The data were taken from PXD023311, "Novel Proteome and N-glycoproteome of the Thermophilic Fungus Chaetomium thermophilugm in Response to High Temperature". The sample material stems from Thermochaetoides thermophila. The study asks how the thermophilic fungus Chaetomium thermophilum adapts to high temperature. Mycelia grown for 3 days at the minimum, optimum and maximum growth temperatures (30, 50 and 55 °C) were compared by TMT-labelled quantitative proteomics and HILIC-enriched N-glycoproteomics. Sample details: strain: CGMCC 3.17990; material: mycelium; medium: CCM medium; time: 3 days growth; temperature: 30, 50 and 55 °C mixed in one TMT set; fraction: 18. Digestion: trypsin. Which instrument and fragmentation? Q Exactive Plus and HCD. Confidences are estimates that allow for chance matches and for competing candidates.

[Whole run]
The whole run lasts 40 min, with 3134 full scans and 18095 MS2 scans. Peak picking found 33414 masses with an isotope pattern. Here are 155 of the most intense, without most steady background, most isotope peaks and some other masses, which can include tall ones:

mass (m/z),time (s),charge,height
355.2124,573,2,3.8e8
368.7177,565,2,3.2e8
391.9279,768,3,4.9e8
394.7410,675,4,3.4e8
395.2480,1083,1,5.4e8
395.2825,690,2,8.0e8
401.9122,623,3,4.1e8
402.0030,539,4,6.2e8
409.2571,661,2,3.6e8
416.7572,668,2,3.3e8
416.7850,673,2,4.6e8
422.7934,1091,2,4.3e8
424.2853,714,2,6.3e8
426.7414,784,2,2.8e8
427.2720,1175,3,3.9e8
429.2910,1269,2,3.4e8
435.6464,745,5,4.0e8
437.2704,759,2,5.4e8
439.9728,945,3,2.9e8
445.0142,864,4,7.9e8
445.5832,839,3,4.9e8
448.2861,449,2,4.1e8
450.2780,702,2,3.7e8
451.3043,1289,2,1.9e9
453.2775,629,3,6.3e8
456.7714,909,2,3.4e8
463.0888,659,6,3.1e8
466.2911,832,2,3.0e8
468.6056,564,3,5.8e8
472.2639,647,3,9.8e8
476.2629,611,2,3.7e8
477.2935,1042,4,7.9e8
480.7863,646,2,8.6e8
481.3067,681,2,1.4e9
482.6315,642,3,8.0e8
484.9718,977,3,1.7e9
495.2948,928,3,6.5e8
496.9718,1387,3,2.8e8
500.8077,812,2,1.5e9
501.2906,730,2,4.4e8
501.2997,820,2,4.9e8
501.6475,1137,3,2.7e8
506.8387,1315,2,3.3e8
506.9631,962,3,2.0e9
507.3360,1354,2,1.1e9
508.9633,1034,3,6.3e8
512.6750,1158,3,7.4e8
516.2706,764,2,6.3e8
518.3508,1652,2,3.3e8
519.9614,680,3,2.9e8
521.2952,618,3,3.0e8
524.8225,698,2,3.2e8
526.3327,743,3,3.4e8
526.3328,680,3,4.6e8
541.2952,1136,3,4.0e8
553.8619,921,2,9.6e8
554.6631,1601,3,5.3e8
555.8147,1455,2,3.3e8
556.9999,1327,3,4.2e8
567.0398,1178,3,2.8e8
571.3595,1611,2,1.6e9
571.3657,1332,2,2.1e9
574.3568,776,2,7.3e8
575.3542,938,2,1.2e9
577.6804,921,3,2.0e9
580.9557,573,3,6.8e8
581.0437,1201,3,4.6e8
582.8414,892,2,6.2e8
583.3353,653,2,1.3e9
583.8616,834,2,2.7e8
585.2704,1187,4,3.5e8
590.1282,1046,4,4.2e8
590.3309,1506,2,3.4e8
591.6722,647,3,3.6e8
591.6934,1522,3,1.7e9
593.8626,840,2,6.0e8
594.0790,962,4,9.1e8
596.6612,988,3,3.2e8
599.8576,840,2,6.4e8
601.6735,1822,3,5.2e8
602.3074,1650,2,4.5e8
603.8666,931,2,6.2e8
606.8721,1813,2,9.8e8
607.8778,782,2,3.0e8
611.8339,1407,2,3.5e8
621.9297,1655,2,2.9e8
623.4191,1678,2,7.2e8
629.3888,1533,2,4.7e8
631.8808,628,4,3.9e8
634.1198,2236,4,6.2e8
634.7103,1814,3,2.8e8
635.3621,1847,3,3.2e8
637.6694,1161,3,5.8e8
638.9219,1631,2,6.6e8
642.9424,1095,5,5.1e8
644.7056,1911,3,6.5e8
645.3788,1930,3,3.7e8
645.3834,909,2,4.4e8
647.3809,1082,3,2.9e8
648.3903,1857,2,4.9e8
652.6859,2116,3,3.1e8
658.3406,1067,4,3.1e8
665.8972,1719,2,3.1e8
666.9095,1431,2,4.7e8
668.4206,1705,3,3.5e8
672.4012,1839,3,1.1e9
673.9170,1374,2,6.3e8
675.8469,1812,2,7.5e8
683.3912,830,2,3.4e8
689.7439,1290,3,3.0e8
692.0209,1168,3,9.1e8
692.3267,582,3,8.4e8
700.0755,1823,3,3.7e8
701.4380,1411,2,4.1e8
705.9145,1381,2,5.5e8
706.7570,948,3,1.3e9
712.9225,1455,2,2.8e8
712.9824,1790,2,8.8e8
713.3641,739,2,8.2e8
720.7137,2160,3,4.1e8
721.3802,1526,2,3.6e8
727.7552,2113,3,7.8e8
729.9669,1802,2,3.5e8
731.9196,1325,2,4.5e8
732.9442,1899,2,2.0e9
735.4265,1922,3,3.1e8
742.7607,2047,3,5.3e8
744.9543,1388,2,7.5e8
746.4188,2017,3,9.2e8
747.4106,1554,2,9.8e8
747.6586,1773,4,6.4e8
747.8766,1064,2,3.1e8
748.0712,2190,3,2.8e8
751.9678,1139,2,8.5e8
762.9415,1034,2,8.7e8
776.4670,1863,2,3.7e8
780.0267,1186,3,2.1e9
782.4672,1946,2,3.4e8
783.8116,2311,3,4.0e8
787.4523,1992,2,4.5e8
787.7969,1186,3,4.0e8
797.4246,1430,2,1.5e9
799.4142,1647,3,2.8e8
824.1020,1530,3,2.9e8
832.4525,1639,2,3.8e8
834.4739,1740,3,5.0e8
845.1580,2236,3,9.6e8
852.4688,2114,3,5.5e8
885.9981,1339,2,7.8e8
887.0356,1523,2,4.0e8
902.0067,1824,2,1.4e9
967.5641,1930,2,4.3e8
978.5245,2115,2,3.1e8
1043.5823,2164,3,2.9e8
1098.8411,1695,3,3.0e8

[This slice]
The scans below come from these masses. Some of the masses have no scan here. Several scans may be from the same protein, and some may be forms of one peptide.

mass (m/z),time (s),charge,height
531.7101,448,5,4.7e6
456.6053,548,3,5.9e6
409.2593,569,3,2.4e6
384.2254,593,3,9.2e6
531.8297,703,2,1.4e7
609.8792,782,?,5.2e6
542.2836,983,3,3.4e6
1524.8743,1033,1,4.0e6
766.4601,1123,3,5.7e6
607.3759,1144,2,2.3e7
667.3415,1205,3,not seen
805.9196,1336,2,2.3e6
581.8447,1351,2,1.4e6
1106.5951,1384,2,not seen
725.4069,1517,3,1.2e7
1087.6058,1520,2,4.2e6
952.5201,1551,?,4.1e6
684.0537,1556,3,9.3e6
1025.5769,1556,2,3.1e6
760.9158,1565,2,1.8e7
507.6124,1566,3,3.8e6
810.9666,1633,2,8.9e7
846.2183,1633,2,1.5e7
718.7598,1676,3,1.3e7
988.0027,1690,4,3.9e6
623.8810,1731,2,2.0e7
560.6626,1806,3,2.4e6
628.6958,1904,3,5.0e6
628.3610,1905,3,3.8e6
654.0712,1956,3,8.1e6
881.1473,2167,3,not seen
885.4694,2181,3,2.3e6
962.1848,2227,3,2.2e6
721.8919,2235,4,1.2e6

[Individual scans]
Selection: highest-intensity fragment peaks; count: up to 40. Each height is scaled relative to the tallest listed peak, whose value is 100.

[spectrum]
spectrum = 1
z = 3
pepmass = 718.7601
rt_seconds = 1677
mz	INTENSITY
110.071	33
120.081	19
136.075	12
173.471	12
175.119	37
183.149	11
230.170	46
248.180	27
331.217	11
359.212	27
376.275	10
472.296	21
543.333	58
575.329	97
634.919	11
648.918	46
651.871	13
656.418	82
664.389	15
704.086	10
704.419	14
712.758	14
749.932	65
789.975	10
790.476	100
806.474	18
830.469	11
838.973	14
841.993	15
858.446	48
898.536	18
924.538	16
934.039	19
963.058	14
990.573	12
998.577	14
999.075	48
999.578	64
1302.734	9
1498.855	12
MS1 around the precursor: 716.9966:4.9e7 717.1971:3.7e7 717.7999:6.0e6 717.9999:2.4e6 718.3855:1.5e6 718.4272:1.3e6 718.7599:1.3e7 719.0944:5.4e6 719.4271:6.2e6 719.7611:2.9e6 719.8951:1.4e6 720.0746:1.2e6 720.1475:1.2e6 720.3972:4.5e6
Peaks accounted for: y1 +R = 175.119, y4 +WTL = 575.329, y7 +PAD = 858.446, y9 +SK(tmt) = 1302.734, y9^2 = 651.871, y11 +PV = 1498.855, y11^2 = 749.932, y12^2 +L = 806.474, y13^2 +A = 841.993, y14^2 +L = 898.536, b1 +(tmt)-E = 359.212, b2 +L = 472.296, b3 +A = 543.333, b4 +L = 656.418, b8^2 = 648.918, b11^2 +PAD = 790.476, b13^2 +WT = 934.039, b14^2 +L = 990.573, a1 = 331.217, parent-H2O^3 = 712.758, cleaved tag = 230.170
Peptide candidates:
1. (tmt)-ELALPVSK(tmt)PADWTLR, probability 99%
Source protein: NEDD8-activating enzyme E1 catalytic subunit (CTHT_0057060, G0SCF8, Chaetomium thermophilum)

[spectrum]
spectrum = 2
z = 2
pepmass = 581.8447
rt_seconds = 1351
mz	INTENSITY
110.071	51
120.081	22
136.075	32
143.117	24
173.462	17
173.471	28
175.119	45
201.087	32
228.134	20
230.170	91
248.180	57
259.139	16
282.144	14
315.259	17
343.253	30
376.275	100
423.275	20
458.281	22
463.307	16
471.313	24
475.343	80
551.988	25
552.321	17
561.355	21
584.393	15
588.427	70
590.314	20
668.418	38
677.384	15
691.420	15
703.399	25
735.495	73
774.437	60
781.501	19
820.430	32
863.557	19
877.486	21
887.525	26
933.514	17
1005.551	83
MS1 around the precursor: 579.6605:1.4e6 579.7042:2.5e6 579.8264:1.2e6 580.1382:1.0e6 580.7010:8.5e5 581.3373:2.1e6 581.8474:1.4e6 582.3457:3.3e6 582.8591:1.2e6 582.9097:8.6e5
Peaks accounted for: y1 +R = 175.119, y7 = 820.430, b1 +(tmt)-L = 343.253, b3 +SC(cam) = 590.314, b4 +L = 703.399, b5 +A = 774.437, b6 +L = 887.525, y2-NH3 = 259.139, a1 = 315.259, cleaved tag = 230.170
Peptide candidates:
1. (tmt)-LSC(cam)LALTR, probability 99%
Source protein: Importin N-terminal domain-containing protein (CTHT_0058700, G0SCX4, Chaetomium thermophilum)

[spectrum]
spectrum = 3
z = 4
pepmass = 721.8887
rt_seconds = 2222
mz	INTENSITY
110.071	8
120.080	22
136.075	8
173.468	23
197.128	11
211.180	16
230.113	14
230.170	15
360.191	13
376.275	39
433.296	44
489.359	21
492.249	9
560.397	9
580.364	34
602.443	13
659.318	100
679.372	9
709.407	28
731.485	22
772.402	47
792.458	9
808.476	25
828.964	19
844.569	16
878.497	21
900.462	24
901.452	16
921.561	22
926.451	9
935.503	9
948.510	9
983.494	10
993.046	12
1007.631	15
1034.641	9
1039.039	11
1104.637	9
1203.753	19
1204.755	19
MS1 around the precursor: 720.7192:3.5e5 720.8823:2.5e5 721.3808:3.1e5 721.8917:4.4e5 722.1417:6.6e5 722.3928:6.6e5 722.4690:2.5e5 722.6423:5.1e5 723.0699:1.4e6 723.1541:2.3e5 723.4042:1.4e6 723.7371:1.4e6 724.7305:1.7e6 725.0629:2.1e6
Peaks accounted for: y1 +K(tmt) = 376.275, y2 +G = 433.296, y3 +F = 580.364, y4 +Q(deam) = 709.407, y5 +V = 808.476, y6 +L = 921.561, y7 +L = 1034.641, y13^2 = 828.964, y14^2 +V = 878.497, y16^2 +TQ = 993.046, b5 = 659.318, b6 +I = 772.402, b7 +Q = 900.462, b18^2 = 1039.039, b8-H2O = 983.494, internal QT = 230.113, immonium H = 110.071, immonium F = 120.080, cleaved tag = 230.170
Peptide candidates:
1. (tmt)-AEGGDIQTQVDAALDHLLVQ(deam)FGK(tmt), probability 99%
Source protein: Transaldolase (CTHT_0013420, G0S1F6, Chaetomium thermophilum)

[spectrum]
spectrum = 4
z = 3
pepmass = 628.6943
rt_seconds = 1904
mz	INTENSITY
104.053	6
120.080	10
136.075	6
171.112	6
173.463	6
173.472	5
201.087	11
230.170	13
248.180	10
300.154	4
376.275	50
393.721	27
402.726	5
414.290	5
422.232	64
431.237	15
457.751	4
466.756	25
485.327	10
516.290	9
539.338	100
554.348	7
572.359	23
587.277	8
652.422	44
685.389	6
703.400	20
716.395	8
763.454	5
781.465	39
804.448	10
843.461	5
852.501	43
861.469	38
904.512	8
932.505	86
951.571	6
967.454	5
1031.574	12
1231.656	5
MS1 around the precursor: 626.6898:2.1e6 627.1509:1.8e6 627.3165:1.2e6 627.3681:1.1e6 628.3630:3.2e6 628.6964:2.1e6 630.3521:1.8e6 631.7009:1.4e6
Peaks accounted for: y1 +K(tmt) = 376.275, y2 +Y = 539.338, y3 +L = 652.422, y4 +E = 781.465, y5 +A = 852.501, y6 +V = 951.571, b2 +(tmt)-AI = 414.290, b3 +A = 485.327, b4 +S = 572.359, b5 +M = 703.400, b6 +T = 804.448, b7 +G = 861.469, b8 +A = 932.505, b9 +V = 1031.574, b11 +AE = 1231.656, y4-H2O = 763.454, b4-H2O = 554.348, b5-H2O = 685.389, b7-H2O = 843.461, a8 = 904.512, internal AV = 171.112, internal AE = 201.087, internal VAE = 300.154, immonium M = 104.053, immonium Y = 136.075, cleaved tag = 230.170
Peptide candidates:
1. (tmt)-AIASMTGAVAELYK(tmt) selected as M+1, probability 99%
Source protein: COP9 signalosome complex subunit 2 (CTHT_0001200, G0RZ03, Chaetomium thermophilum)

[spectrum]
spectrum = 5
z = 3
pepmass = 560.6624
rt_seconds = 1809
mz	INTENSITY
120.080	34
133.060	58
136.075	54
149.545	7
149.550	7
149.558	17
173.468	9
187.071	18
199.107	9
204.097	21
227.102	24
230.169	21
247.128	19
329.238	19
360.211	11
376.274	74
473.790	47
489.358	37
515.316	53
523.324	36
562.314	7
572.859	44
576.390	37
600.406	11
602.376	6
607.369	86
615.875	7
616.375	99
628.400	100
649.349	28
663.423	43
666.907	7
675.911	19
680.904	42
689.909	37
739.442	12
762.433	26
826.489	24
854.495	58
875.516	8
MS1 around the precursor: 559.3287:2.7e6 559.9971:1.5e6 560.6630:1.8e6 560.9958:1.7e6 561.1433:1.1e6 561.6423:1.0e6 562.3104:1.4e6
Peaks accounted for: y1 +K(tmt) = 376.274, y2 +L = 489.358, y3 +S = 576.390, y4 +S = 663.423, y5 +Y = 826.489, b1 +(tmt)-V = 329.238, b2 +W = 515.316, b3 +I = 628.400, b5 +PE = 854.495, a3 = 600.406, immonium Y = 136.075, cleaved tag = 230.169
Peptide candidates:
1. (tmt)-VWIPEYSSLK(tmt), probability 99%
Source protein: NADH-ubiquinone oxidoreductase chain 2 (CTHT_m000270, G1DJ98, Chaetomium thermophilum)

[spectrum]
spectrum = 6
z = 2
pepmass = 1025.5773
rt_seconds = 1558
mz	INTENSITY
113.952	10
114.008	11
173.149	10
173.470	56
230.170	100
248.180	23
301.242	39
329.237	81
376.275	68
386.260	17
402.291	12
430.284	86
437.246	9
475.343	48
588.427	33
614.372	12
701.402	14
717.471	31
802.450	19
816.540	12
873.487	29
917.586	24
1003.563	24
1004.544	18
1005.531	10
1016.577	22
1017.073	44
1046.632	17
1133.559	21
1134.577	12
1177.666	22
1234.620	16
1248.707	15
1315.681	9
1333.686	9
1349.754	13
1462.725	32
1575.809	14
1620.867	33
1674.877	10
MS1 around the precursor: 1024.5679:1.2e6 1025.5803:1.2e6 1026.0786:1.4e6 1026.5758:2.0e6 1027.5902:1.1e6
Peaks accounted for: y1 +K(tmt) = 376.275, y2 +V = 475.343, y3 +I = 588.427, y4 +E = 717.471, y5 +V = 816.540, y6 +T = 917.586, y7 +E = 1046.632, y8 +M = 1177.666, y9 +A = 1248.707, y10 +T = 1349.754, y13 +PSS = 1620.867, b1 +(tmt)-V = 329.237, b2 +T = 430.284, b4 +PS = 614.372, b5 +S = 701.402, b6 +T = 802.450, b7 +A = 873.487, b9 +ME = 1133.559, b10 +T = 1234.620, b11 +V = 1333.686, b12 +E = 1462.725, b13 +I = 1575.809, b14 +V = 1674.877, b11-H2O = 1315.681, a1 = 301.242, a2 = 402.291, parent-H2O^2 = 1016.577, parent-NH3^2 = 1017.073, cleaved tag = 230.170
Peptide candidates:
1. (tmt)-VTPSSTAMETVEIVK(tmt), probability 99%
Source protein: Uncharacterized protein (CTHT_0030620, G0S442, Chaetomium thermophilum)

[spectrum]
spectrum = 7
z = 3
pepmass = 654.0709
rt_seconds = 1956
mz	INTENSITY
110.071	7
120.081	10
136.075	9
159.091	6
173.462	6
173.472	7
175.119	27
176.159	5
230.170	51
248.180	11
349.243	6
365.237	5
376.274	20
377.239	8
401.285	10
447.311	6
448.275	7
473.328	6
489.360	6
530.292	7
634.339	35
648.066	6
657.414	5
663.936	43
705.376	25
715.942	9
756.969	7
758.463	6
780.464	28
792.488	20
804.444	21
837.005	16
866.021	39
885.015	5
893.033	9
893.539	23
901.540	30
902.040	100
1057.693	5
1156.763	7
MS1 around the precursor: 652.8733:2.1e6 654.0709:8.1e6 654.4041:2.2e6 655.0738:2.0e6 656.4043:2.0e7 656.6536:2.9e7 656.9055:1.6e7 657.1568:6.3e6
Peaks accounted for: y1 +R = 175.119, y3 +II = 401.285, y6 +LK(tmt)E(cam) = 1057.693, y7 +V = 1156.763, y9^2 +AV = 663.936, y11^2 +AD = 756.969, y12^2 +A = 792.488, b1 +(tmt)-F = 377.239, b2 +A = 448.275, b4 +AD = 634.339, b5 +A = 705.376, b6 +V = 804.444, b10^2 = 780.464, b11^2 +I = 837.005, b12^2 +I = 893.539, a1 = 349.243, parent-H2O^3 = 648.066, internal LK(tmt)E(cam) = 657.414, immonium F = 120.081, cleaved tag = 230.170
Peptide candidates:
1. (tmt)-FAADAVVLK(tmt)E(cam)IIR, probability 65%
Source protein: Transaldolase (CTHT_0013420, G0S1F6, Chaetomium thermophilum), if the peptide is right

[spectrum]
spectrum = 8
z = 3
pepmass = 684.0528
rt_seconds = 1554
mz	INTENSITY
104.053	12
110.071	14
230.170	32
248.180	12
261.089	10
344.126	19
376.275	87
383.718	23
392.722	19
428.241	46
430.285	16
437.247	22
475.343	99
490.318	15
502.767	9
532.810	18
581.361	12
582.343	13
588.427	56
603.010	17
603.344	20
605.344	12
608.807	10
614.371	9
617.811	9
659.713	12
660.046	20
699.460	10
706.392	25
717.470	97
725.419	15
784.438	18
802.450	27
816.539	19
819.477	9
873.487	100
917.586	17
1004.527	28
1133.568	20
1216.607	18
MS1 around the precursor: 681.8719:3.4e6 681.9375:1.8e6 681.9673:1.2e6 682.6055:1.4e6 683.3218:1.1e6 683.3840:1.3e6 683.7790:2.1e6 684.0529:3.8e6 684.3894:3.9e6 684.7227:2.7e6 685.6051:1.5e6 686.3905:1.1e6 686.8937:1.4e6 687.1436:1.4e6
Same neutral mass as scan 6, at another charge and at about the same time. Recurring here: that scan's b7, b9, y1, y2, y3, y4, y5 and y6.
Peaks accounted for: y1 +K(tmt) = 376.275, y2 +V = 475.343, y3 +I = 588.427, y4 +E = 717.470, y5 +V = 816.539, y6 +T = 917.586, b2 +(tmt)-VT = 430.285, b4 +PS = 614.371, b6 +ST = 802.450, b7 +A = 873.487, b8 +M = 1004.527, b9 +E = 1133.568, y4-H2O = 699.460, b6-H2O = 784.438, b10-H2O = 1216.607, internal ME = 261.089, immonium M = 104.053, cleaved tag = 230.170
Peptide candidates:
1. (tmt)-VTPSSTAMETVEIVK(tmt), probability 99%
Source protein: Uncharacterized protein (CTHT_0030620, G0S442, Chaetomium thermophilum)

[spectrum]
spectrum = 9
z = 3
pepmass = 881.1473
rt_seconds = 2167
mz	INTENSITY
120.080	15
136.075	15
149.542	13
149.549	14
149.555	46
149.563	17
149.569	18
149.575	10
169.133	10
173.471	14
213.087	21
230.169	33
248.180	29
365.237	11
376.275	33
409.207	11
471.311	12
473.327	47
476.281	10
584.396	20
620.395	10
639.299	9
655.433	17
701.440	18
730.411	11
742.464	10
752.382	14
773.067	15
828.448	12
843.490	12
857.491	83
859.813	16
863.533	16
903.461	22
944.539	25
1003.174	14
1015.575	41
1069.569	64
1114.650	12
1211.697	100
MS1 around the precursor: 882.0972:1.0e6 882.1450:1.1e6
Peaks accounted for: y6 = 730.411, y7 +I = 843.490, y8 +T = 944.539, y9 +A = 1015.575, y10 +V = 1114.650, y11 +P = 1211.697, b2 +(tmt)-QI = 471.311, b3 +L = 584.396, b4 +A = 655.433, b5 +S = 742.464, b6 +D = 857.491, b8 +PD = 1069.569, parent-CH4SO^3 = 859.813, internal DP = 213.087, cleaved tag = 230.169
Peptide candidates:
1. (tmt)-QILASDPDITM(ox)PVATIEALIER, probability 99%
Source protein: Uncharacterized protein (CTHT_0030620, G0S442, Chaetomium thermophilum)

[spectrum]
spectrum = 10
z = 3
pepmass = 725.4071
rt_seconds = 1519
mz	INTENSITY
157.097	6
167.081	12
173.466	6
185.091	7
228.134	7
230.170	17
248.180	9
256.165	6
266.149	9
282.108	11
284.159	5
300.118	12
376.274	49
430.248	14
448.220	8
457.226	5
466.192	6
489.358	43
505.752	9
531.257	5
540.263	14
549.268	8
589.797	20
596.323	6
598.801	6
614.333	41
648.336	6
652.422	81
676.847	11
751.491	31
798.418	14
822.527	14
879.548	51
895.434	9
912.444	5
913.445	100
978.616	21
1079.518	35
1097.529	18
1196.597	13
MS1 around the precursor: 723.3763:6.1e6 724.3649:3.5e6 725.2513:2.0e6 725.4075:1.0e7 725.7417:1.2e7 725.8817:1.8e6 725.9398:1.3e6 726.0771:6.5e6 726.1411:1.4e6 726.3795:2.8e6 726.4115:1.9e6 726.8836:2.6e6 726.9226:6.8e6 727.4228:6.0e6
Peaks accounted for: y1 +K(tmt) = 376.274, y2 +L = 489.358, y3 +Y = 652.422, y4 +V = 751.491, y5 +A = 822.527, y6 +G = 879.548, y7 +V = 978.616, b2 +(tmt)-AE = 430.248, b4 +PS = 614.333, b6 +PS = 798.418, b7 +D = 913.445, b9 +PS = 1097.529, b10 +V = 1196.597, b4-H2O = 596.323, b7-H2O = 895.434, b9-H2O = 1079.518, internal VG = 157.097, internal PS-H2O = 167.081, internal PS = 185.091, internal VGA = 228.134, internal VVG = 256.165, internal PSV-H2O = 266.149, internal PSD-H2O = 282.108, internal PSV = 284.159, internal PSD = 300.118, cleaved tag = 230.170
Peptide candidates:
1. (tmt)-AEPSPSDPSVVGAVYLK(tmt), probability 99%
Source protein: Putative 2 iron, 2 sulfur cluster binding protein (CTHT_0047550, G0S9X8, Chaetomium thermophilum)

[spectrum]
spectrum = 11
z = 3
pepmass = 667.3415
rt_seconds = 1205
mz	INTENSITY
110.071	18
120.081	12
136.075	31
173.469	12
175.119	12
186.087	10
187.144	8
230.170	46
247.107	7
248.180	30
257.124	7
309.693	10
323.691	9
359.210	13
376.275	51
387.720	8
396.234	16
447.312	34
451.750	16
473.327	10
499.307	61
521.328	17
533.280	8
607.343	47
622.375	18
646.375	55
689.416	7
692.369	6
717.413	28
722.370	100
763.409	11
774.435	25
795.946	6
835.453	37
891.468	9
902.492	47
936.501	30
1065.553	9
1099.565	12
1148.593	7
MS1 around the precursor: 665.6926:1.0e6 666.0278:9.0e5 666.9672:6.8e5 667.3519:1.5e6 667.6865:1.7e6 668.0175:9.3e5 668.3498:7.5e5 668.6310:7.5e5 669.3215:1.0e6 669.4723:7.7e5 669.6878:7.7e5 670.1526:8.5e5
Peaks accounted for: -
Peptide candidates: none found

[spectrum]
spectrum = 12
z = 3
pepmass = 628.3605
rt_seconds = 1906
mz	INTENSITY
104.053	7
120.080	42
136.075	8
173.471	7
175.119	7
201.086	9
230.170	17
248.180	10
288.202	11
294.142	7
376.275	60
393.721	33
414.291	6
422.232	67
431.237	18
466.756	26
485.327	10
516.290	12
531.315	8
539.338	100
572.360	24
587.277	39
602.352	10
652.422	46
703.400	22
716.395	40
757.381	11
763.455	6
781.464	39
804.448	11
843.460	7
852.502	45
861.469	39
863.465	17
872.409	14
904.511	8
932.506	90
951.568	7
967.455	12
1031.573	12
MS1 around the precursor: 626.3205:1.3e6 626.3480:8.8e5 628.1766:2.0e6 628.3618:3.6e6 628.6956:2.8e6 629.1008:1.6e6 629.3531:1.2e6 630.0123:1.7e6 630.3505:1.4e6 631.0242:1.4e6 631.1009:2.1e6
Peaks accounted for: y1 +K(tmt) = 376.275, y2 +Y = 539.338, y3 +L = 652.422, y4 +E = 781.464, y5 +A = 852.502, y6 +V = 951.568, b2 +(tmt)-AI = 414.291, b3 +A = 485.327, b4 +S = 572.360, b5 +M = 703.400, b6 +T = 804.448, b7 +G = 861.469, b8 +A = 932.506, b9 +V = 1031.573, y4-H2O = 763.455, y8-H2O^2 = 531.315, b7-H2O = 843.460, a8 = 904.511, internal AE = 201.086, immonium M = 104.053, immonium Y = 136.075, cleaved tag = 230.170
Peptide candidates:
1. (tmt)-AIASMTGAVAELYK(tmt), probability 99%
Source protein: COP9 signalosome complex subunit 2 (CTHT_0001200, G0RZ03, Chaetomium thermophilum)

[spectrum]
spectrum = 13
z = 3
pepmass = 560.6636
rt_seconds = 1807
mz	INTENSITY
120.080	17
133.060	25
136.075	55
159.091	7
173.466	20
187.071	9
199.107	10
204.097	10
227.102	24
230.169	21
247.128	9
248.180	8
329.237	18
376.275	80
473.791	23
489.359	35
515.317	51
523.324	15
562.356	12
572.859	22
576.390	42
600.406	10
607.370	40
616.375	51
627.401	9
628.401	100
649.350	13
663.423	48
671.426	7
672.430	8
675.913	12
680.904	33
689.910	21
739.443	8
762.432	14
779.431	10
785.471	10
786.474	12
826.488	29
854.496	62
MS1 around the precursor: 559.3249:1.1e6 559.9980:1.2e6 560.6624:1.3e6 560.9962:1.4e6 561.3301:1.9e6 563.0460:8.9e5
The same precursor as scan 5 and at about the same time. Recurring here: scan 5's b2, b3, b5, y1, y2, y3, y4 and y5.
Peaks accounted for: y1 +K(tmt) = 376.275, y2 +L = 489.359, y3 +S = 576.390, y4 +S = 663.423, y5 +Y = 826.488, b1 +(tmt)-V = 329.237, b2 +W = 515.317, b3 +I = 628.401, b5 +PE = 854.496, a3 = 600.406, internal PE-CO = 199.107, internal PE = 227.102, immonium Y = 136.075, immonium W = 159.091, cleaved tag = 230.169
Peptide candidates:
1. (tmt)-VWIPEYSSLK(tmt), probability 99%
Source protein: NADH-ubiquinone oxidoreductase chain 2 (CTHT_m000270, G1DJ98, Chaetomium thermophilum)

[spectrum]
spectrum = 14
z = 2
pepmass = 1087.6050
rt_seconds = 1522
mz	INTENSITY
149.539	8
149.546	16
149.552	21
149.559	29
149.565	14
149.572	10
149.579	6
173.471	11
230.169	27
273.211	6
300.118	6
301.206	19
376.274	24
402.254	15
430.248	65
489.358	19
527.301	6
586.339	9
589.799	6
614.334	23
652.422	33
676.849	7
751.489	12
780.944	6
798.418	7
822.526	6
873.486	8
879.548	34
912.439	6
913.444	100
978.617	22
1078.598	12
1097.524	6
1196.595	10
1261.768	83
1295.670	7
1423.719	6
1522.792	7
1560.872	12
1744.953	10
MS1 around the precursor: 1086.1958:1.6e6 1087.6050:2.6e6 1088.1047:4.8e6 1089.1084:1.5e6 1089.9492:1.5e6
The same neutral mass as scan 10, at another charge and at about the same time. Recurring here: that scan's b10, y1, y2, y3, y4, y5, y6 and y7.
Peaks accounted for: y1 +K(tmt) = 376.274, y2 +L = 489.358, y3 +Y = 652.422, y4 +V = 751.489, y5 +A = 822.526, y6 +G = 879.548, y7 +V = 978.617, y10 +PSV = 1261.768, y13 +PSD = 1560.872, y13^2 = 780.944, y15 +PS = 1744.953, b1 +(tmt)-A = 301.206, b2 +E = 430.248, b3 +P = 527.301, b4 +S = 614.334, b6 +PS = 798.418, b7 +D = 913.444, b9 +PS = 1097.524, b10 +V = 1196.595, b11 +V = 1295.670, b13 +GA = 1423.719, b14 +V = 1522.792, a1 = 273.211, a2 = 402.254, a4 = 586.339, parent-H2O^2 = 1078.598, internal PSD = 300.118, cleaved tag = 230.169
Peptide candidates:
1. (tmt)-AEPSPSDPSVVGAVYLK(tmt), probability 99%
Source protein: Putative 2 iron, 2 sulfur cluster binding protein (CTHT_0047550, G0S9X8, Chaetomium thermophilum)

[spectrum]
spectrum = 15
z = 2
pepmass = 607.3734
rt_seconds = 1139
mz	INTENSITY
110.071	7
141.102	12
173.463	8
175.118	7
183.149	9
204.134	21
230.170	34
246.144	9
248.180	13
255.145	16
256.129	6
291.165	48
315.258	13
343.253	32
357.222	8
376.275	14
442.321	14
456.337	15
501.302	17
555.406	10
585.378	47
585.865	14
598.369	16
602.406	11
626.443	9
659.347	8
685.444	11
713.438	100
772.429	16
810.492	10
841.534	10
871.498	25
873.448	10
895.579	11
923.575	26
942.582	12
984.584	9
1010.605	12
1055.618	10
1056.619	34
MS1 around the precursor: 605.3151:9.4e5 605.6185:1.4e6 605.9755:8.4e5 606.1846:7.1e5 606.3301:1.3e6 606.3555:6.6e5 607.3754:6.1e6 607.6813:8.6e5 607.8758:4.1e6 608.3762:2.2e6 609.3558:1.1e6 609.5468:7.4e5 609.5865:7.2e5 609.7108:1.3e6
Peaks accounted for: y1 +R = 175.118, y7 = 659.347, y8 +L = 772.429, y9 +V = 871.498, b1 +(tmt)-L = 343.253, b2 +V = 442.321, b3 +L = 555.406, b4 +A = 626.443, b7 +TGG = 841.534, b8 +T = 942.582, y2-NH3 = 255.145, a1 = 315.258, parent-H2O^2 = 598.369, internal GTP = 256.129, cleaved tag = 230.170
Peptide candidates:
1. (tmt)-LVLATGGTPR, probability 99%
Source protein: Putative 2 iron, 2 sulfur cluster binding protein (CTHT_0047550, G0S9X8, Chaetomium thermophilum)

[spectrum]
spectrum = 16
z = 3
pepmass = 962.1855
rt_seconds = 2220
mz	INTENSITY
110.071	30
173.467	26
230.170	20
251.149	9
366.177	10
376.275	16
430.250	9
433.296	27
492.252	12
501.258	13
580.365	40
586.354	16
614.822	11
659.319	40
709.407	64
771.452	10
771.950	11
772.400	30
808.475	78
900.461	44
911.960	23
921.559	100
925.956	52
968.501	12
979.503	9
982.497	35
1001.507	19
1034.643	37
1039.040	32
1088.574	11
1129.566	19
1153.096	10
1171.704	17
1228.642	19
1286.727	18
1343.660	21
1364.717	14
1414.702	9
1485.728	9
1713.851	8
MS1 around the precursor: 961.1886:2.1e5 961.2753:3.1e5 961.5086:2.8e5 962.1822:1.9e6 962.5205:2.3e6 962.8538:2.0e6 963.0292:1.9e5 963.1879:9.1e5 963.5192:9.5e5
Same neutral mass as scan 3, in a different charge state and at about the same time. Shared peaks include scan 3's b18^2, y1, y2, y3, y4, y5, y6 and y7.
Peaks accounted for: y1 +K(tmt) = 376.275, y2 +G = 433.296, y3 +F = 580.365, y4 +Q(deam) = 709.407, y5 +V = 808.475, y6 +L = 921.559, y7 +L = 1034.643, y8 +H = 1171.704, y8^2 = 586.354, y9 +D = 1286.727, y12^2 +AAL = 771.452, b2 +(tmt)-AE = 430.250, b5 +GGD = 659.319, b6 +I = 772.400, b7 +Q = 900.461, b8 +T = 1001.507, b9 +Q = 1129.566, b10 +V = 1228.642, b11 +D = 1343.660, b12 +A = 1414.702, b13 +A = 1485.728, b15 +LD = 1713.851, b16^2 +H = 925.956, b17^2 +L = 982.497, b18^2 +L = 1039.040, b19^2 +V = 1088.574, b20^2 +Q(deam) = 1153.096, internal HL = 251.149, internal LDH = 366.177, immonium H = 110.071, cleaved tag = 230.170, y12^2 isotope = 771.950
Peptide candidates:
1. (tmt)-AEGGDIQTQVDAALDHLLVQ(deam)FGK(tmt), probability 99%
Source protein: Transaldolase (CTHT_0013420, G0S1F6, Chaetomium thermophilum)

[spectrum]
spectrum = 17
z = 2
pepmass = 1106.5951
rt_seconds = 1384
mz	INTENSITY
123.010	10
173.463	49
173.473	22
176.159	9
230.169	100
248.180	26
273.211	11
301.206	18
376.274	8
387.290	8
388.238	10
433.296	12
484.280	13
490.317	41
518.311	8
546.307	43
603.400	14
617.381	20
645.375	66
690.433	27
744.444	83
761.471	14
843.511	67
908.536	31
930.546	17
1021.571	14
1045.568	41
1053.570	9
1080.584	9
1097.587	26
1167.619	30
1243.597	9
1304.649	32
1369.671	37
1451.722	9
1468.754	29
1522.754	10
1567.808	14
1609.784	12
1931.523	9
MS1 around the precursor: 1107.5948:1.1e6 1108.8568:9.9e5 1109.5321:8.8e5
Peaks accounted for: -
Peptide candidates: none found

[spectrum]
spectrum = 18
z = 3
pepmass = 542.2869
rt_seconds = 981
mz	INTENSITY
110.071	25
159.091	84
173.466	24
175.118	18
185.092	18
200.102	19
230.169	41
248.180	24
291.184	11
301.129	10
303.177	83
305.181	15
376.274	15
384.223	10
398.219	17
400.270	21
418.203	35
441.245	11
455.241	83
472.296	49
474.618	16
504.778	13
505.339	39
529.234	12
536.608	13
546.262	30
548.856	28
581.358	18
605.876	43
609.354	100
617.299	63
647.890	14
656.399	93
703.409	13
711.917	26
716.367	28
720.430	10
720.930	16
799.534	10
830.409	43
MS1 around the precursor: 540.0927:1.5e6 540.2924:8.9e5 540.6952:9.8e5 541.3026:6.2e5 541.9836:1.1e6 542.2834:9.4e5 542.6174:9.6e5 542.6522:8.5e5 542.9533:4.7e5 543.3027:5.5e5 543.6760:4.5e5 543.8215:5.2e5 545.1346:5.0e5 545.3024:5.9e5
Peaks accounted for: y1 +R = 175.118, y3 +AG = 303.177, y4 +N(deam) = 418.203, y5 +Q = 546.262, y6 +A = 617.299, y7 +V = 716.367, y8 +N = 830.409, b2 +(tmt)-IE = 472.296, b3 +H = 609.354, b3^2 = 305.181, b4^2 +W = 398.219, b5^2 +N = 455.241, b6^2 +V = 504.778, y5-NH3 = 529.234, a3 = 581.358, parent-NH3^3 = 536.608, internal AQ = 200.102, internal WN = 301.129, immonium H = 110.071, immonium W = 159.091, cleaved tag = 230.169
Peptide candidates:
1. (tmt)-IEHWNVAQN(deam)AGR, probability 90%
Source protein: Putative 2 iron, 2 sulfur cluster binding protein (CTHT_0047550, G0S9X8, Chaetomium thermophilum)

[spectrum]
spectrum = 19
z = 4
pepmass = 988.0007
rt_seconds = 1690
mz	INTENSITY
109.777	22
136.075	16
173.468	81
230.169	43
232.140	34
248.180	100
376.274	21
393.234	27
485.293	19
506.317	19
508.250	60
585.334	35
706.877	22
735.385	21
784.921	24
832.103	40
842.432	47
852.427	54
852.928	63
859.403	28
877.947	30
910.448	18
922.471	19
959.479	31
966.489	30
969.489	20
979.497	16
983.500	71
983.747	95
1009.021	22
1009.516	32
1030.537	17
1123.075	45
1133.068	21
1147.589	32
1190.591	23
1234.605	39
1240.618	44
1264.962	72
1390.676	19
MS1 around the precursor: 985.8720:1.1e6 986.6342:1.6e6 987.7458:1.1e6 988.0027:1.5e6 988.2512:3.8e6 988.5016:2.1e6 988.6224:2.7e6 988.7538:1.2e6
Peaks accounted for: -
Peptide candidates: no reliable match

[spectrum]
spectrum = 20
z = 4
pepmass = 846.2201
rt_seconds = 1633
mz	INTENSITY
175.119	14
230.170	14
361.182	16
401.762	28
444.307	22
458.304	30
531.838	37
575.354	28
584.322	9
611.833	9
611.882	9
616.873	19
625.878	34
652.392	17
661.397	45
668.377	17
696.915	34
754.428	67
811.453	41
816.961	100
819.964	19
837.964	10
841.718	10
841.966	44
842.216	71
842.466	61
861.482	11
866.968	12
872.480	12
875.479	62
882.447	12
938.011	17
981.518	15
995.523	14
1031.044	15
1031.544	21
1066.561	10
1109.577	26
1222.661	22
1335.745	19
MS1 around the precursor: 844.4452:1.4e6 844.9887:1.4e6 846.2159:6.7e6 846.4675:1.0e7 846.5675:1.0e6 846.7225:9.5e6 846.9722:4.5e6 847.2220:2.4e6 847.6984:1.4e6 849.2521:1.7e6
Peaks accounted for: -
Peptide candidates: no peptide assigned

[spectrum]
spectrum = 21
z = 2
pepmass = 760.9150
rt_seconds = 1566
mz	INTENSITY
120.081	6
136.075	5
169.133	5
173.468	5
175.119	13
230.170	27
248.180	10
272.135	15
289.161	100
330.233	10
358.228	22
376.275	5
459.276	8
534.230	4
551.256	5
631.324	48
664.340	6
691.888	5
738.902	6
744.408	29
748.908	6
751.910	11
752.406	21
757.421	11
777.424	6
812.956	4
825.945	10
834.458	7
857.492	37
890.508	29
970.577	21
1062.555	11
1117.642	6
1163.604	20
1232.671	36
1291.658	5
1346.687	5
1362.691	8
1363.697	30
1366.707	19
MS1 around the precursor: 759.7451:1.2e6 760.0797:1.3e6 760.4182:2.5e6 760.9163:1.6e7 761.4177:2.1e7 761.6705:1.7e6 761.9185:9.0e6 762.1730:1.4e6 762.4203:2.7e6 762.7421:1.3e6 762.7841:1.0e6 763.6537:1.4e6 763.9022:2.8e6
Peaks accounted for: y1 +R = 175.119, y2 +N = 289.161, y4 +FD = 551.256, y5 +L = 664.340, y6 +L = 777.424, y7 +I = 890.508, y9 +GD = 1062.555, y10 +T = 1163.604, b1 +(tmt)-Q = 358.228, b2 +T = 459.276, b4 +GD = 631.324, b5 +I = 744.408, b6 +L = 857.492, b7 +L = 970.577, b8 +F = 1117.642, b9 +D = 1232.671, y2-NH3 = 272.135, y4-NH3 = 534.230, a1 = 330.233, parent-H2O^2 = 751.910, parent-NH3^2 = 752.406, immonium F = 120.081, cleaved tag = 230.170
Peptide candidates:
1. (tmt)-QTGDILLFDNR, probability 99%
Source protein: Coatomer subunit zeta (CTHT_0057140, G0SCG5, Chaetomium thermophilum)

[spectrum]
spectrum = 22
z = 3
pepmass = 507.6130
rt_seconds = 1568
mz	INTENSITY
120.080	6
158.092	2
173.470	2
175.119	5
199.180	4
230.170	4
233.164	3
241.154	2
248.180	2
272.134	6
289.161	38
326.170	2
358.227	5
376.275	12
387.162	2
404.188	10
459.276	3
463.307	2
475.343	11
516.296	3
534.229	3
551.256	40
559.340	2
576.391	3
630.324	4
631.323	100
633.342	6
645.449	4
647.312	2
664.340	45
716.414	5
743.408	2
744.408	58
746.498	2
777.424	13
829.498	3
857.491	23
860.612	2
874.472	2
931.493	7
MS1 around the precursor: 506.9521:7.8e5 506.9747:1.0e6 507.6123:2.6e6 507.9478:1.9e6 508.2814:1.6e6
Same neutral mass as scan 21, in a different charge state and at about the same time. Shared peaks include scan 21's b4, b5, b6, y1, y2, y4, y5 and y6.
Peaks accounted for: y1 +R = 175.119, y2 +N = 289.161, y3 +D = 404.188, y4 +F = 551.256, y5 +L = 664.340, y6 +L = 777.424, b1 +(tmt)-Q = 358.227, b2 +T = 459.276, b3 +G = 516.296, b4 +D = 631.323, b5 +I = 744.408, b6 +L = 857.491, y1-NH3 = 158.092, y2-NH3 = 272.134, y3-NH3 = 387.162, y4-NH3 = 534.229, y5-NH3 = 647.312, a5 = 716.414, a6 = 829.498, immonium F = 120.080, cleaved tag = 230.170
Peptide candidates:
1. (tmt)-QTGDILLFDNR, probability 99%
Source protein: Coatomer subunit zeta (CTHT_0057140, G0SCG5, Chaetomium thermophilum)

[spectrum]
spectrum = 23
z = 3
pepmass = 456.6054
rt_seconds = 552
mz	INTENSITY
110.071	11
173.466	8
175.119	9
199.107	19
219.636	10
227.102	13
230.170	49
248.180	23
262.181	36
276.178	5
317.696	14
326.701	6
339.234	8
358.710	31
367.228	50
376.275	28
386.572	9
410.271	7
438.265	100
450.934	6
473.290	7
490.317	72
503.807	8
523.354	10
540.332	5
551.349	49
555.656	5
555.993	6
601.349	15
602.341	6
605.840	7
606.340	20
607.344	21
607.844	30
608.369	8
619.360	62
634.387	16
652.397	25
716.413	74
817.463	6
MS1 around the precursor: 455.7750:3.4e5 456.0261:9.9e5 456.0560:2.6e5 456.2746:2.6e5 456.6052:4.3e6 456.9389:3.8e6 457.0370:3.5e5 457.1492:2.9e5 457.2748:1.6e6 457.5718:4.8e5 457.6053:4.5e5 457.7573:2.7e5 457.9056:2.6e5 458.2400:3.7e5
Peaks accounted for: y1 +K(tmt) = 376.275, y2 +N = 490.317, y3 +E = 619.360, y4 +P = 716.413, y4^2 = 358.710, y5 +T = 817.463, b1 +(tmt)-H = 367.228, b2 +A = 438.265, b2^2 = 219.636, b3 +I = 551.349, b3^2 = 276.178, b4 +T = 652.397, b4^2 = 326.701, y2-NH3 = 473.290, y3-H2O = 601.349, b4-H2O = 634.387, b4-H2O^2 = 317.696, a1 = 339.234, a2 = 410.271, a3 = 523.354, parent-NH3^3 = 450.934, internal TP = 199.107, internal PE = 227.102, immonium H = 110.071, cleaved tag = 230.170
Peptide candidates:
1. (tmt)-HAITPENK(tmt), probability 99%
Source protein: Importin N-terminal domain-containing protein (CTHT_0058700, G0SCX4, Chaetomium thermophilum)

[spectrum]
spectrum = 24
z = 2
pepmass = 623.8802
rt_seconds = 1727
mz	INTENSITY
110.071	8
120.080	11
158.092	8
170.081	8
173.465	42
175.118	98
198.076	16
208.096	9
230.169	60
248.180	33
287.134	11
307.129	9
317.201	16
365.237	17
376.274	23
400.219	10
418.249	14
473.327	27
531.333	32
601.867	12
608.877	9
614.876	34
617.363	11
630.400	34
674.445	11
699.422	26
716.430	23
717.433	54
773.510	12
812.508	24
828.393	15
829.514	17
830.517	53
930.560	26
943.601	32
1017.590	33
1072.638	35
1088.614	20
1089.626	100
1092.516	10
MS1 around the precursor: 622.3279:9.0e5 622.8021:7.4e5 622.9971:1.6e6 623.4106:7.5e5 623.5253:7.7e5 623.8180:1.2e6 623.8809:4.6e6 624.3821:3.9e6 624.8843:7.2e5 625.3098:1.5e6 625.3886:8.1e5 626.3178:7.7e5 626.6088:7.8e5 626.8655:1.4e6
Peaks accounted for: y1 +R = 175.118, y5 = 617.363, y6 +V = 716.430, y7 +I = 829.514, y8 +T = 930.560, b1 +(tmt)-S = 317.201, b2 +T = 418.249, b3 +I = 531.333, b4 +V = 630.400, b5 +S = 717.433, b6 +L = 830.517, b7 +L = 943.601, b8 +E = 1072.638, y1-NH3 = 158.092, y2-NH3 = 287.134, y3-NH3 = 400.219, b5-H2O = 699.422, b6-H2O = 812.508, parent-H2O^2 = 614.876, cleaved tag = 230.169
Peptide candidates:
1. (tmt)-STIVSLLER, probability 99%
Source protein: Uncharacterized protein (CTHT_0072760, G0SG01, Chaetomium thermophilum)

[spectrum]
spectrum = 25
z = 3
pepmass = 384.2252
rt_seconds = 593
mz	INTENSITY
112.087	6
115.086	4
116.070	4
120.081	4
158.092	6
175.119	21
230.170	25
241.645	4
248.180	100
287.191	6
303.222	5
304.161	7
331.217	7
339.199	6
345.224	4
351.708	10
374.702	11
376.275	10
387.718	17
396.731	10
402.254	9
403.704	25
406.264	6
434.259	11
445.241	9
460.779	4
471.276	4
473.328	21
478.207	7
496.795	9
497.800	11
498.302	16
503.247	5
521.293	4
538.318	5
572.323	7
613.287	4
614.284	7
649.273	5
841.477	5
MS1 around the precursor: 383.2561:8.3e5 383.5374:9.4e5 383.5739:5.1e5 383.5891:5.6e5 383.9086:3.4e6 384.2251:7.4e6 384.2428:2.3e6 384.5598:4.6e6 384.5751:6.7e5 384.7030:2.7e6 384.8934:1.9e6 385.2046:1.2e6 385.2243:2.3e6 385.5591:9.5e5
Peaks accounted for: y1 +R = 175.119, y3 +VA = 345.224, y4^2 +H = 241.645, b3 +(tmt)-NLD = 572.323, y1-NH3 = 158.092, immonium R-NH3 = 112.087, cleaved tag = 230.170
Peptide candidates:
1. (tmt)-NLDPHVAR, probability 40%
Source protein: 4-hydroxybenzoate polyprenyltransferase, mitochondrial (CTHT_0005080, G0RY18, Chaetomium thermophilum), if the peptide is right

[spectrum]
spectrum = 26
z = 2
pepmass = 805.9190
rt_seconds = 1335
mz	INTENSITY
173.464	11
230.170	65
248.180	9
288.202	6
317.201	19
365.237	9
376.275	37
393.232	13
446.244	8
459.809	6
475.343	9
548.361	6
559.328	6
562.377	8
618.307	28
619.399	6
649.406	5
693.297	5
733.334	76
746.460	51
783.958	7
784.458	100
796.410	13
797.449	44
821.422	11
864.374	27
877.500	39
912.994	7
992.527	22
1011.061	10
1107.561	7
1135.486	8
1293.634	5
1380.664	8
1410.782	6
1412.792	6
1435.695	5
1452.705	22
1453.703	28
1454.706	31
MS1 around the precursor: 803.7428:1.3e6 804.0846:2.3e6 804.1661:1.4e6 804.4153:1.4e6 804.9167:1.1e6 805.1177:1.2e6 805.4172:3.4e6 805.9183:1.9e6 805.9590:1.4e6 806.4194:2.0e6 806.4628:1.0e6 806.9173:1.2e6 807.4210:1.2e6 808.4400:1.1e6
Peaks accounted for: y1 +K(tmt) = 376.275, y2 +V = 475.343, y3 +S = 562.377, y4 +S = 649.406, y5 +P = 746.460, y6 +M = 877.500, y7 +D = 992.527, y8 +D = 1107.561, y9 +W = 1293.634, b1 +(tmt)-S = 317.201, b3 +WD = 618.307, b4 +D = 733.334, b5 +M = 864.374, b8 +PSS = 1135.486, parent-H2O^2 = 796.410, cleaved tag = 230.170
Peptide candidates:
1. (tmt)-SWDDMPSSVK(tmt) selected as M+1, probability 99%
Source protein: Modin (CTHT_0021150, G0S8B5, Chaetomium thermophilum)

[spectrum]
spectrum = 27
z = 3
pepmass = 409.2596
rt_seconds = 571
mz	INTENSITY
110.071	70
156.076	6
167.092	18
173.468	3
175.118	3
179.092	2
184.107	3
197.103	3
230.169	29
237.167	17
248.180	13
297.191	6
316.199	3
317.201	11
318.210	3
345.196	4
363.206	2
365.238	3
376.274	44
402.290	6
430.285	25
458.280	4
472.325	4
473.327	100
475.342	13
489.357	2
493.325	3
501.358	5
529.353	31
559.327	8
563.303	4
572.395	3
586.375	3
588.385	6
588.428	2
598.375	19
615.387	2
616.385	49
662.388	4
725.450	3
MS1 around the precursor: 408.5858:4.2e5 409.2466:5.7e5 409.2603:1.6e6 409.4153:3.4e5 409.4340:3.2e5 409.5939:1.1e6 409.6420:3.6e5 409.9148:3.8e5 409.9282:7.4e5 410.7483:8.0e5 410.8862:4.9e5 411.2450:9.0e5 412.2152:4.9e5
Peaks accounted for: y1 +K(tmt) = 376.274, y2 +P = 473.327, y2^2 = 237.167, b1 +(tmt)-S = 317.201, b2 +I = 430.285, b3 +V = 529.353, b4 +S = 616.385, b4-H2O = 598.375, a2 = 402.290, a3 = 501.358, immonium H = 110.071, cleaved tag = 230.169
Peptide candidates:
1. (tmt)-SIVSHPK(tmt), probability 99%
Source protein: Uncharacterized protein (CTHT_0072760, G0SG01, Chaetomium thermophilum)

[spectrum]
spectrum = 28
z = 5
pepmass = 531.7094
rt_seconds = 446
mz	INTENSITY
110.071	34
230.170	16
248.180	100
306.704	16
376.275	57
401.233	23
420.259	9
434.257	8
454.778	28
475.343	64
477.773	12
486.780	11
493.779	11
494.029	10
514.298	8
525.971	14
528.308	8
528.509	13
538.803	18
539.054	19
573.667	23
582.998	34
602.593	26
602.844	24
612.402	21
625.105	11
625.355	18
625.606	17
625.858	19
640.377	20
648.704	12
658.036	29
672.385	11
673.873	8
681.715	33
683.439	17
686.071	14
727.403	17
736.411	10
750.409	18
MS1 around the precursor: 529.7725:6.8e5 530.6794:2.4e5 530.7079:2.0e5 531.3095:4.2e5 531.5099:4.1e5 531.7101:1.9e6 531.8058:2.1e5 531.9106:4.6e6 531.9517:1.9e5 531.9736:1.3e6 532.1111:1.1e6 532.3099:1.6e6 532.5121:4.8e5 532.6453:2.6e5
Peaks accounted for: -
Peptide candidates: unknown

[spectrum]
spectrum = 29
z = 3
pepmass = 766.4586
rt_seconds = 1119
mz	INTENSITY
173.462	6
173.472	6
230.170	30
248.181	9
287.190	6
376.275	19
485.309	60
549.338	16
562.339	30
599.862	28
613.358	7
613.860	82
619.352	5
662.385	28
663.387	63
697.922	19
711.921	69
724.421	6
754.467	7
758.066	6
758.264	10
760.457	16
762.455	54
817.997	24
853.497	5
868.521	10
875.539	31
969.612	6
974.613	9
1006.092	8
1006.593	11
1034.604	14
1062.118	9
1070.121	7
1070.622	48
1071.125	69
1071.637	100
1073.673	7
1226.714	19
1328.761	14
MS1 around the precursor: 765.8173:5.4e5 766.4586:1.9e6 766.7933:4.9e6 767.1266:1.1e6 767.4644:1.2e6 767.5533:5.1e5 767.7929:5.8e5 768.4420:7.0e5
Peaks accounted for: y1 +K(tmt) = 376.275, y3 +GE = 562.339, y4 +T = 663.387, y5 +V = 762.455, y6 +I = 875.539, y7 +V = 974.613, y10 +QEP = 1328.761, y14^2 = 1006.092, b1 +(tmt)-G = 287.190, b5 = 969.612, b5^2 = 485.309, b6^2 +Q = 549.338, b7 +E = 1226.714, b7^2 = 613.860, b8^2 +P = 662.385, b9^2 +V = 711.921, b11^2 +IV = 817.997, b12^2 +T = 868.521, parent-H2O^3 = 760.457, cleaved tag = 230.170, y14^2 isotope = 1006.593
Peptide candidates:
1. (tmt)-GPIK(tmt)DQEPVIVTGEK(tmt), probability 99%
Source protein: Modin (CTHT_0021150, G0S8B5, Chaetomium thermophilum)

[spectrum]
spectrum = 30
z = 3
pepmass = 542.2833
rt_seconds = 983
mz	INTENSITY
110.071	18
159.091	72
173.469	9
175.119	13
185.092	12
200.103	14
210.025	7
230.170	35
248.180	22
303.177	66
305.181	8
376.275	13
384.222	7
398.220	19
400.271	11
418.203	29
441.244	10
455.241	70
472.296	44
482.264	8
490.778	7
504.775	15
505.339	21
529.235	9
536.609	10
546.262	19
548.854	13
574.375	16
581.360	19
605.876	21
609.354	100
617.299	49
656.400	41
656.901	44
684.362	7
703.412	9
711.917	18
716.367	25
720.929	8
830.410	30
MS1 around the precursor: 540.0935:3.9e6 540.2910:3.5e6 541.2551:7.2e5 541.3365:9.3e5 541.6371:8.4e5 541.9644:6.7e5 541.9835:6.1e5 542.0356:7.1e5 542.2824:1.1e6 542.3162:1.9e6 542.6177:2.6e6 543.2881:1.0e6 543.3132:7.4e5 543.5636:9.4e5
Same precursor as scan 18 and at about the same time. Shared peaks include scan 18's b6^2, y1, y3, y4, y5, y6, y7 and y8.
Peaks accounted for: y1 +R = 175.119, y3 +AG = 303.177, y4 +N(deam) = 418.203, y5 +Q = 546.262, y6 +A = 617.299, y7 +V = 716.367, y8 +N = 830.410, b2 +(tmt)-IE = 472.296, b3 +H = 609.354, b3^2 = 305.181, b4^2 +W = 398.220, b5^2 +N = 455.241, b6^2 +V = 504.775, y5-NH3 = 529.235, a3 = 581.360, parent-NH3^3 = 536.609, internal AQ = 200.103, immonium H = 110.071, immonium W = 159.091, cleaved tag = 230.170
Peptide candidates:
1. (tmt)-IEHWNVAQN(deam)AGR, probability 99%
Source protein: Putative 2 iron, 2 sulfur cluster binding protein (CTHT_0047550, G0S9X8, Chaetomium thermophilum)

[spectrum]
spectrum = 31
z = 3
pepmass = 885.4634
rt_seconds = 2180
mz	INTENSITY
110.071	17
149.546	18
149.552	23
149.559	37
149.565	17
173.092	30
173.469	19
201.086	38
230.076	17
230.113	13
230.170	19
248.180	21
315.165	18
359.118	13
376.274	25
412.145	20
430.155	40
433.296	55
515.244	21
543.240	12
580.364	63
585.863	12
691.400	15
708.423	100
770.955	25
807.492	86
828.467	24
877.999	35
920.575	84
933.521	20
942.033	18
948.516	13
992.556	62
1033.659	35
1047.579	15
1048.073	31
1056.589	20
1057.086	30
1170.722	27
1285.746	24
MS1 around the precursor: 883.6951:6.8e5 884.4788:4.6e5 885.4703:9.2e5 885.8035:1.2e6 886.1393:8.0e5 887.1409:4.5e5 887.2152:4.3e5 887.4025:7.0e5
Relative to scan 3, the neutral mass is about 230.16 Da lighter. Shared peaks include that scan's y1, y2 and y3.
Peaks accounted for: y1 +K(tmt) = 376.274, y2 +G = 433.296, y3 +F = 580.364, y4 +Q = 708.423, y5 +V = 807.492, y6 +L = 920.575, y7 +L = 1033.659, y8 +H = 1170.722, y8^2 = 585.863, y9 +D = 1285.746, y12^2 +AAL = 770.955, y13^2 +D = 828.467, y14^2 +V = 877.999, y15^2 +Q = 942.033, y16^2 +T = 992.556, y17^2 +Q = 1056.589, b2 +AE = 201.086, b5 +GGD = 430.155, b6 +I = 543.240, y4-NH3 = 691.400, y15-NH3^2 = 933.521, y17-H2O^2 = 1047.579, y17-NH3^2 = 1048.073, b5-H2O = 412.145, a2 = 173.092, a3 = 230.113, a6 = 515.244, internal GGD = 230.076, internal EGGD = 359.118, immonium H = 110.071, cleaved tag = 230.170, y17^2 isotope = 1057.086
Peptide candidates:
1. AEGGDIQTQVDAALDHLLVQFGK(tmt), probability 90%
Source protein: Transaldolase (CTHT_0013420, G0S1F6, Chaetomium thermophilum)

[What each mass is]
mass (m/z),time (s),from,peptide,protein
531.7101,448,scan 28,not assigned,-
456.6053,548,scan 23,(tmt)-HAITPENK(tmt),Importin N-terminal domain-containing protein (G0SCX4)
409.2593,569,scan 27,(tmt)-SIVSHPK(tmt),Uncharacterized protein (G0SG01)
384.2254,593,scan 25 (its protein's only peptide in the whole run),(tmt)-NLDPHVAR (only a guess),"4-hydroxybenzoate polyprenyltransferase, mitochondrial (G0RY18), if the peptide is right (rests on one peptide)"
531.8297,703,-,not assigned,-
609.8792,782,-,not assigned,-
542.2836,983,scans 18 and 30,(tmt)-IEHWNVAQN(deam)AGR,"Putative 2 iron, 2 sulfur cluster binding protein (G0S9X8)"
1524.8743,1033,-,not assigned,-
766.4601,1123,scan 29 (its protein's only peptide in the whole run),(tmt)-GPIK(tmt)DQEPVIVTGEK(tmt),Modin (G0S8B5) (rests on one peptide)
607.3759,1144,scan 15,(tmt)-LVLATGGTPR,"Putative 2 iron, 2 sulfur cluster binding protein (G0S9X8)"
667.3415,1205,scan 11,not assigned,-
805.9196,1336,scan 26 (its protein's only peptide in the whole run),(tmt)-SWDDMPSSVK(tmt) selected as M+1,Modin (G0S8B5) (rests on one peptide)
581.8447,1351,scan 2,(tmt)-LSC(cam)LALTR,Importin N-terminal domain-containing protein (G0SCX4)
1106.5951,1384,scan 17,not assigned,-
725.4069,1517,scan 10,(tmt)-AEPSPSDPSVVGAVYLK(tmt),"Putative 2 iron, 2 sulfur cluster binding protein (G0S9X8)"
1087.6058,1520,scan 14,(tmt)-AEPSPSDPSVVGAVYLK(tmt),"Putative 2 iron, 2 sulfur cluster binding protein (G0S9X8)"
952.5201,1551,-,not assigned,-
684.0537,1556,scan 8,(tmt)-VTPSSTAMETVEIVK(tmt),Uncharacterized protein (G0S442)
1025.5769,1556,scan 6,(tmt)-VTPSSTAMETVEIVK(tmt),Uncharacterized protein (G0S442)
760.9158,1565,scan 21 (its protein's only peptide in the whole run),(tmt)-QTGDILLFDNR,Coatomer subunit zeta (G0SCG5) (rests on one peptide)
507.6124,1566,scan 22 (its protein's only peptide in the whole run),(tmt)-QTGDILLFDNR,Coatomer subunit zeta (G0SCG5) (rests on one peptide)
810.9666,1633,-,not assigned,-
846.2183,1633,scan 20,not assigned,-
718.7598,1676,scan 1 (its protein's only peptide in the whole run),(tmt)-ELALPVSK(tmt)PADWTLR,NEDD8-activating enzyme E1 catalytic subunit (G0SCF8) (rests on one peptide)
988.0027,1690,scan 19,not assigned,-
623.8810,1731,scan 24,(tmt)-STIVSLLER,Uncharacterized protein (G0SG01)
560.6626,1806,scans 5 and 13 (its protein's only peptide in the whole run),(tmt)-VWIPEYSSLK(tmt),NADH-ubiquinone oxidoreductase chain 2 (G1DJ98) (rests on one peptide)
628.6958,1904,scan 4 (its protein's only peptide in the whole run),(tmt)-AIASMTGAVAELYK(tmt) selected as M+1,COP9 signalosome complex subunit 2 (G0RZ03) (rests on one peptide)
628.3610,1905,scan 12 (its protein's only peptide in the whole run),(tmt)-AIASMTGAVAELYK(tmt),COP9 signalosome complex subunit 2 (G0RZ03) (rests on one peptide)
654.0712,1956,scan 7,(tmt)-FAADAVVLK(tmt)E(cam)IIR (uncertain),"Transaldolase (G0S1F6), if the peptide is right"
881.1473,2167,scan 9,(tmt)-QILASDPDITM(ox)PVATIEALIER,Uncharacterized protein (G0S442)
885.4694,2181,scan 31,AEGGDIQTQVDAALDHLLVQFGK(tmt),Transaldolase (G0S1F6)
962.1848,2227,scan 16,(tmt)-AEGGDIQTQVDAALDHLLVQ(deam)FGK(tmt),Transaldolase (G0S1F6)
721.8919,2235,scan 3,(tmt)-AEGGDIQTQVDAALDHLLVQ(deam)FGK(tmt),Transaldolase (G0S1F6)

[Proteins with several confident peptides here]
- Scans 2 and 23: 2 peptides of Importin N-terminal domain-containing protein (CTHT_0058700, G0SCX4, Chaetomium thermophilum). These scans cover residues 90-97 and 914-921 of its 1045 residues.
- Scans 6, 8 and 9: 2 peptides of Uncharacterized protein (CTHT_0030620, G0S442, Chaetomium thermophilum). These scans cover residues 48-69 and 72-86 of its 167 residues.
- Scans 10, 14, 15, 18 and 30: 3 peptides of Putative 2 iron, 2 sulfur cluster binding protein (CTHT_0047550, G0S9X8, Chaetomium thermophilum). These scans cover residues 226-235, 335-351 and 425-436 of its 542 residues.
- Scans 24 and 27: 2 peptides of Uncharacterized protein (CTHT_0072760, G0SG01, Chaetomium thermophilum). These scans cover residues 551-557 and 1062-1070 of its 1269 residues.
- Scans 26 and 29: 2 peptides of Modin (CTHT_0021150, G0S8B5, Chaetomium thermophilum). These scans cover residues 109-123 and 244-253 of its 824 residues.